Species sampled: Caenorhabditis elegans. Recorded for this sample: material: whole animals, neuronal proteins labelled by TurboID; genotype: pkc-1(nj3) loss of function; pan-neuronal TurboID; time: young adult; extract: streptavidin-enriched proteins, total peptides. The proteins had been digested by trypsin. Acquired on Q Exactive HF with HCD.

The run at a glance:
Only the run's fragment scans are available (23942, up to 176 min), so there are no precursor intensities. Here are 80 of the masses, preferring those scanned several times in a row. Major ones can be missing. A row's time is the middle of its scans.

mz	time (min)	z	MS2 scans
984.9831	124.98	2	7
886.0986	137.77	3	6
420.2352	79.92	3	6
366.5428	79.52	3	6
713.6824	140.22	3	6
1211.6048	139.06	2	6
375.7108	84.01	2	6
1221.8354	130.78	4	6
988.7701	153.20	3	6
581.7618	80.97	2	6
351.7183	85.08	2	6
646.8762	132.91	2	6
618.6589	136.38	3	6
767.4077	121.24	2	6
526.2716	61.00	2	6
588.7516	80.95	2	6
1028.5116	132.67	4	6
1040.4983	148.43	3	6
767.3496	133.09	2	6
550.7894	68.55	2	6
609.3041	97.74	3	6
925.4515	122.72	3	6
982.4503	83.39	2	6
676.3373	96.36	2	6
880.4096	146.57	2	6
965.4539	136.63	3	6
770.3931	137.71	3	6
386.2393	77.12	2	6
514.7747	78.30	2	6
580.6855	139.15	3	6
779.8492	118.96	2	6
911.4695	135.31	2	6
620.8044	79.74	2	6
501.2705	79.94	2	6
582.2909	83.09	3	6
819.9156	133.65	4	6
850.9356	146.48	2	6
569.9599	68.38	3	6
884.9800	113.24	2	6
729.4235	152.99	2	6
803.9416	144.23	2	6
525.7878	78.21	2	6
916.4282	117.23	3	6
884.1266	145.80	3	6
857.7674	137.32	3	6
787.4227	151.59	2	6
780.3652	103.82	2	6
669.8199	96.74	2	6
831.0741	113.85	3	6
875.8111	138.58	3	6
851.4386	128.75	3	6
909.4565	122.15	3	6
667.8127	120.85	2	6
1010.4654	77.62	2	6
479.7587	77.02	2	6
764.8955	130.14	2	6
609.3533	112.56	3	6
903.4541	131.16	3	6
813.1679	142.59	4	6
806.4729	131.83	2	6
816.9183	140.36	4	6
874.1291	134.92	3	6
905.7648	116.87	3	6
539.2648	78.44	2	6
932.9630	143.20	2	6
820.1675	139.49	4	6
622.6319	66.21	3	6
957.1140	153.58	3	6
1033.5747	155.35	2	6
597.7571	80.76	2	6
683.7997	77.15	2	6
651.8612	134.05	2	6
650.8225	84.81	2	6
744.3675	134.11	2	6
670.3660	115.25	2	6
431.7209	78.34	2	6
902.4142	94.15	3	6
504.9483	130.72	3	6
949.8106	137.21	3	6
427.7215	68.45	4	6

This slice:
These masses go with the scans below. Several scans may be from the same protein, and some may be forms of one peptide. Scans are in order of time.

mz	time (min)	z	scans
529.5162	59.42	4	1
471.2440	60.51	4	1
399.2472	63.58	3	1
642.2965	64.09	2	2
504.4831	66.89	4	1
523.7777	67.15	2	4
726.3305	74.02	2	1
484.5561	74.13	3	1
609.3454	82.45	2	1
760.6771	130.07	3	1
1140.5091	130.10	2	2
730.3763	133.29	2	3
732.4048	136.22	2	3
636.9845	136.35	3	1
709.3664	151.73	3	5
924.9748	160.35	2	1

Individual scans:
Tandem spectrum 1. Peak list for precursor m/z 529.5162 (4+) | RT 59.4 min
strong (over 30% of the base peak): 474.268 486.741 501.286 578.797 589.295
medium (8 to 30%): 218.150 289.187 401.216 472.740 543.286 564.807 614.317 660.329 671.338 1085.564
Fragment assignments: y2 at 218.150, y3 at 289.187, y5 at 474.268, y6 at 589.295, y7 at 660.329, b8^2 at 486.741, b9 at 1085.564, b9^2 at 543.286, b10^2 at 578.797, b11^2 at 614.317, b12^2 at 671.338
Proposed sequence: SKEERDQVLAANNAN[Deamidated]GQAAK
Estimated confidence: 90%
Protein: Probable V-type proton ATPase subunit H 2 (vha-15, Q22494)

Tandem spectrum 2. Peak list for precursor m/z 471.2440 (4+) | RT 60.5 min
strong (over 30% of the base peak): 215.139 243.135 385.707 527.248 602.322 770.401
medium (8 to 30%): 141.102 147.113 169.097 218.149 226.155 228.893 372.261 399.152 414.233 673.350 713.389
Fragment assignments: y1 at 147.113, y3 at 372.261, y5 at 602.322, y6 at 673.350, y7 at 770.401, y7^2 at 385.707, b2 at 243.135, y2-H2O at 226.155, a2 at 215.139, internal PA-CO at 141.102, internal PA at 169.097, internal PADD at 399.152, internal PADDK at 527.248
Proposed sequence: IEEAAKNENLPADDKPK
Estimated confidence: 90%
Protein: Nuclear anchorage protein 1 (anc-1, Q9N4M4)

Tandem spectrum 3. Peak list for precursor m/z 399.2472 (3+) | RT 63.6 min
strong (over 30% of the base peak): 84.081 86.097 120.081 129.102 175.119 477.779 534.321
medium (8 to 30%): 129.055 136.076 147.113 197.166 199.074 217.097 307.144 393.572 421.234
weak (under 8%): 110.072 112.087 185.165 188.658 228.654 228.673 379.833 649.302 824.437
Fragment assignments: y1 at 175.119, y7^2 at 421.234, y8^2 at 477.779, y9^2 at 534.321, y7-NH3 at 824.437, precursor-NH3^3 at 393.572, imm K-NH3 at 84.081, imm L/I at 86.097, imm R-NH3 at 112.087
Proposed sequence: KIIGQIRPDR
Estimated confidence: 90%
Protein: RNA helicase (ddx-17, Q9XUW5)

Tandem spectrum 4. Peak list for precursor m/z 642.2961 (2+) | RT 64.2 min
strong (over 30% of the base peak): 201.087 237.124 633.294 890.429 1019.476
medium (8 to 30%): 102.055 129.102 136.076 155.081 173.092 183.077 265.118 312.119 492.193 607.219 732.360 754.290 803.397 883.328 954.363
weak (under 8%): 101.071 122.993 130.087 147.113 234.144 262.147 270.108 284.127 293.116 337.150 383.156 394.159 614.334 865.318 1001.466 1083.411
Fragment assignments: nothing assigned
Proposed sequence: unknown

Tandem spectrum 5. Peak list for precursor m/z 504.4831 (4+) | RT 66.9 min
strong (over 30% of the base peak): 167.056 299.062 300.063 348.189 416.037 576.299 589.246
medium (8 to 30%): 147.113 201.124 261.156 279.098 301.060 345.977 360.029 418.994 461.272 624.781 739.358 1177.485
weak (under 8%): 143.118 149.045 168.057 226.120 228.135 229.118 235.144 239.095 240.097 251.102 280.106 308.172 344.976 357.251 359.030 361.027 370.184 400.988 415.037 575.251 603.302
Fragment assignments: y1 at 147.113, y2 at 261.156, y3 at 348.189, y4 at 461.272, y5 at 576.299, y6 at 739.358, y6^2 at 370.184, b3 at 308.172, b12 at 1177.485, b12^2 at 589.246, a2 at 143.118
Proposed sequence: GIHGEHSESEGGVYDISNK
Estimated confidence: 90%
Protein: Probable arginine kinase F46H5.3 (F46H5.3, Q10454)

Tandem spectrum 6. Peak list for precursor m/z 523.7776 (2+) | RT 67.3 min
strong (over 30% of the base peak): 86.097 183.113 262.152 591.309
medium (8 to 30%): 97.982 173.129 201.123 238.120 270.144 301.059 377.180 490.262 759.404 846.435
Fragment assignments: y2 at 262.152, y3 at 377.180, y4 at 490.262, y7 at 846.435, b2 at 201.123, b2-H2O at 183.113, a2 at 173.129, imm L/I at 86.097
Proposed sequence: TVQDLLDSR
Estimated confidence: 99%
Protein: Aminopeptidase (CELE_Y67D8C.9, H2L0M5)

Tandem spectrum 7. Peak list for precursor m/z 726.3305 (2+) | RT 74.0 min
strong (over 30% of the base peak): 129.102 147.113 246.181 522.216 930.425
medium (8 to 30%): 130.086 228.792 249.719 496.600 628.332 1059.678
Fragment assignments: y1 at 147.113, y2 at 246.181, y8 at 930.425, b4 at 522.216, y1-H2O at 129.102, y1-NH3 at 130.086
Proposed sequence: KYDDPDLEDDVK
Estimated confidence: 90%
Protein: Probable V-type proton ATPase subunit H 2 (vha-15, Q22494)

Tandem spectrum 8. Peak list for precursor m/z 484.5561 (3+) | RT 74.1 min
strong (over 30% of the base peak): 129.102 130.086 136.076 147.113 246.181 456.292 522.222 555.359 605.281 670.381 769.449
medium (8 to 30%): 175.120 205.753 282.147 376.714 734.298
Same neutral mass as scan 7, at another charge and at about the same time. Recurring here: scan 7's b4, y1 and y2.
Fragment assignments: y1 at 147.113, y2 at 246.181, y5 at 605.281, b4 at 522.222, b6 at 734.298, y1-H2O at 129.102, y1-NH3 at 130.086, imm Y at 136.076
Proposed sequence: KYDDPDLEDDVK
Estimated confidence: 90%
Protein: Probable V-type proton ATPase subunit H 2 (vha-15, Q22494)

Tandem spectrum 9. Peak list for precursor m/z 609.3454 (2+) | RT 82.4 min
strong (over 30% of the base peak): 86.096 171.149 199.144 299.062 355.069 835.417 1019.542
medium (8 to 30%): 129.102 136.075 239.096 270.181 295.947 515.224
Fragment assignments: y8 at 835.417, y10 at 1019.542, b2 at 199.144, b3 at 270.181, a2 at 171.149, imm L/I at 86.096
Proposed sequence: VVALSSSLTNAR
Estimated confidence: 90%
Protein: U5 small nuclear ribonucleoprotein 200 kDa helicase (snrp-200, Q9U2G0)

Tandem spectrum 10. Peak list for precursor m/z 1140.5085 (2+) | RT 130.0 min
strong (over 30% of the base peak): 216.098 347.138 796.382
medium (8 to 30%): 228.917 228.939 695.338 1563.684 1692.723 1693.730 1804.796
Fragment assignments: y6 at 695.338, y7 at 796.382, y13 at 1563.684, y14 at 1692.723, b2 at 216.098, b3 at 347.138, y14 M+1 at 1693.730
Proposed sequence: SQMIQEDDYNFITSFENAK
Estimated confidence: 90%
Protein: Probable V-type proton ATPase subunit H 2 (vha-15, Q22494)

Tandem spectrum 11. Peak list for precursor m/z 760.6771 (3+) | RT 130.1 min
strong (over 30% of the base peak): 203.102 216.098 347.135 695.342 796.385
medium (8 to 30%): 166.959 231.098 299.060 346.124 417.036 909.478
Same neutral mass as scan 10, at another charge and at about the same time. The peaks in common include that scan's b2, b3, y6 and y7.
Fragment assignments: y6 at 695.342, y7 at 796.385, y8 at 909.478, b2 at 216.098, b3 at 347.135
Proposed sequence: SQMIQEDDYNFITSFENAK
Estimated confidence: 90%
Protein: Probable V-type proton ATPase subunit H 2 (vha-15, Q22494)

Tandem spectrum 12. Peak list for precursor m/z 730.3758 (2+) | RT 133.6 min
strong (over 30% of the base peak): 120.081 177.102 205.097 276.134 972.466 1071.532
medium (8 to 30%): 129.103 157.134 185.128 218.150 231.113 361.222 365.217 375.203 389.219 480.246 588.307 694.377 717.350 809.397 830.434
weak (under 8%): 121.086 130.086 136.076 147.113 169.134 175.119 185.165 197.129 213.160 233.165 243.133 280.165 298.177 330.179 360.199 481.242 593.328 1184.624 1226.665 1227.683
Fragment assignments: y1 at 147.113, y2 at 218.150, y3 at 365.217, y4 at 480.246, y5 at 593.328, y6 at 694.377, y7 at 809.397, y8 at 972.466, y9 at 1071.532, y10 at 1184.624, b2 at 205.097, b3 at 276.134, b4 at 389.219, y1-H2O at 129.103, y1-NH3 at 130.086, a2 at 177.102, a4 at 361.222, internal AL-CO at 157.134, internal AL at 185.128, internal LV-CO at 185.165, internal LV at 213.160, imm F at 120.081, imm Y at 136.076, imm F M+1 at 121.086
Proposed sequence: GFALVYDTIDFAK
Estimated confidence: 99%
Protein: Small ribosomal subunit protein eS24 (rps-24, Q1XFY9)

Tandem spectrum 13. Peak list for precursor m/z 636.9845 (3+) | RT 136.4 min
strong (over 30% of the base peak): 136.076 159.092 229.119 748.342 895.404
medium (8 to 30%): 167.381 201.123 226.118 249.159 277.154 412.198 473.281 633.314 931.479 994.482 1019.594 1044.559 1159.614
Fragment assignments: y4 at 473.281, y5 at 633.314, y6 at 748.342, y7 at 895.404, y8 at 994.482, b2 at 277.154, a2 at 249.159, internal QP at 226.118, internal PQW at 412.198, imm Y at 136.076, imm W at 159.092
Proposed sequence: LYVQPQWVFDC[Carbamidomethyl]LNAR
Estimated confidence: 90%
Protein: Pescadillo homolog (lpd-7, Q95Y89)

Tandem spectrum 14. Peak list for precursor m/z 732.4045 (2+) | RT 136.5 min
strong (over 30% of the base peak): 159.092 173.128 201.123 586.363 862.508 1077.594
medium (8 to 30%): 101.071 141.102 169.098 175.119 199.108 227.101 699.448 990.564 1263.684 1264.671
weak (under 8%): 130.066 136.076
Fragment assignments: y1 at 175.119, y5 at 586.363, y6 at 699.448, y7 at 862.508, y8 at 990.564, y9 at 1077.594, y10 at 1263.684, b2 at 201.123, a2 at 173.128, imm Q at 101.071, imm Y at 136.076, imm W at 159.092
Proposed sequence: TVWSQYLGILQR
Estimated confidence: 99%
Protein: Probable V-type proton ATPase subunit H 2 (vha-15, Q22494)

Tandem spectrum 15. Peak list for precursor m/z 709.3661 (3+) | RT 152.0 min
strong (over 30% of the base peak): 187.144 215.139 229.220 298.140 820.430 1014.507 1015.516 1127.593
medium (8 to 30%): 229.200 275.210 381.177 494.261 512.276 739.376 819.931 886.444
Fragment assignments: y2 at 275.210, y6 at 739.376, y7 at 886.444, y9 at 1014.507, y10 at 1127.593, y15^2 at 819.931, b2 at 215.139, a2 at 187.144, internal PEA at 298.140, y9 M+1 at 1015.516
Proposed sequence: LTGTDPEATIIGAFAMFDKK
Estimated confidence: 90%
Protein: Myosin regulatory light chain 1 (mlc-1, P19625)

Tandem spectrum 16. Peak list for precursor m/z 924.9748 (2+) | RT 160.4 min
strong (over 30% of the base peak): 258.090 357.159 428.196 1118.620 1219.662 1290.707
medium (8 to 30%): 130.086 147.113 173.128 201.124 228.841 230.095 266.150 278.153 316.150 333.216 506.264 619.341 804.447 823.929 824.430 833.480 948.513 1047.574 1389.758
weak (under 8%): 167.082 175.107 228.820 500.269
Fragment assignments: y1 at 147.113, y2 at 278.153, y4 at 506.264, y5 at 619.341, y7 at 833.480, y8 at 948.513, y9 at 1047.574, y10 at 1118.620, y11 at 1219.662, y12 at 1290.707, y13 at 1389.758, y15^2 at 823.929, y1-NH3 at 130.086, a2 at 175.107, internal PC[Carbamidomethyl]-CO at 230.095, internal PC[Carbamidomethyl] at 258.090, internal VDT at 316.150, internal PC[Carbamidomethyl]V at 357.159, internal PC[Carbamidomethyl]VA at 428.196, y15^2 M+1 at 824.430
Proposed sequence: TTPC[Carbamidomethyl]VATAVDTIIDLMK
Estimated confidence: 99%
Protein: Putative sodium-dependent excitatory amino acid transporter glt-4 (glt-4, Q22682)

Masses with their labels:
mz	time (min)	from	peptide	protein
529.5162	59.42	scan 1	SKEERDQVLAANNAN[Deamidated]GQAAK	vha-15
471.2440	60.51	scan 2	IEEAAKNENLPADDKPK	anc-1
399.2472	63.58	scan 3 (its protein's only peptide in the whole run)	KIIGQIRPDR	ddx-17 (rests on one peptide)
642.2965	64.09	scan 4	not assigned	-
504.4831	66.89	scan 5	GIHGEHSESEGGVYDISNK	F46H5.3
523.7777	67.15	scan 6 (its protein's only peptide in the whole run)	TVQDLLDSR	Aminopeptidase (H2L0M5) (rests on one peptide)
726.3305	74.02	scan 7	KYDDPDLEDDVK	vha-15
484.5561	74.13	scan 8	KYDDPDLEDDVK	vha-15
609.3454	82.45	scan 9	VVALSSSLTNAR	snrp-200
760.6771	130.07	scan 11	SQMIQEDDYNFITSFENAK	vha-15
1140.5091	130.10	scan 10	SQMIQEDDYNFITSFENAK	vha-15
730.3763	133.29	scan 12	GFALVYDTIDFAK	rps-24
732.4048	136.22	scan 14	TVWSQYLGILQR	vha-15
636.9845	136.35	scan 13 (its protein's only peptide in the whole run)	LYVQPQWVFDC[Carbamidomethyl]LNAR	lpd-7 (rests on one peptide)
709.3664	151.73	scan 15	LTGTDPEATIIGAFAMFDKK	mlc-1
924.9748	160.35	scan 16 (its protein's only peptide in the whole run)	TTPC[Carbamidomethyl]VATAVDTIIDLMK	glt-4 (rests on one peptide)

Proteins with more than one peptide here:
- Scans 1, 7, 8, 10, 11 and 14: 4 peptides of Probable V-type proton ATPase subunit H 2 (vha-15, Q22494). These scans cover residues 41-79, 125-136 and 312-323 of its 470 residues.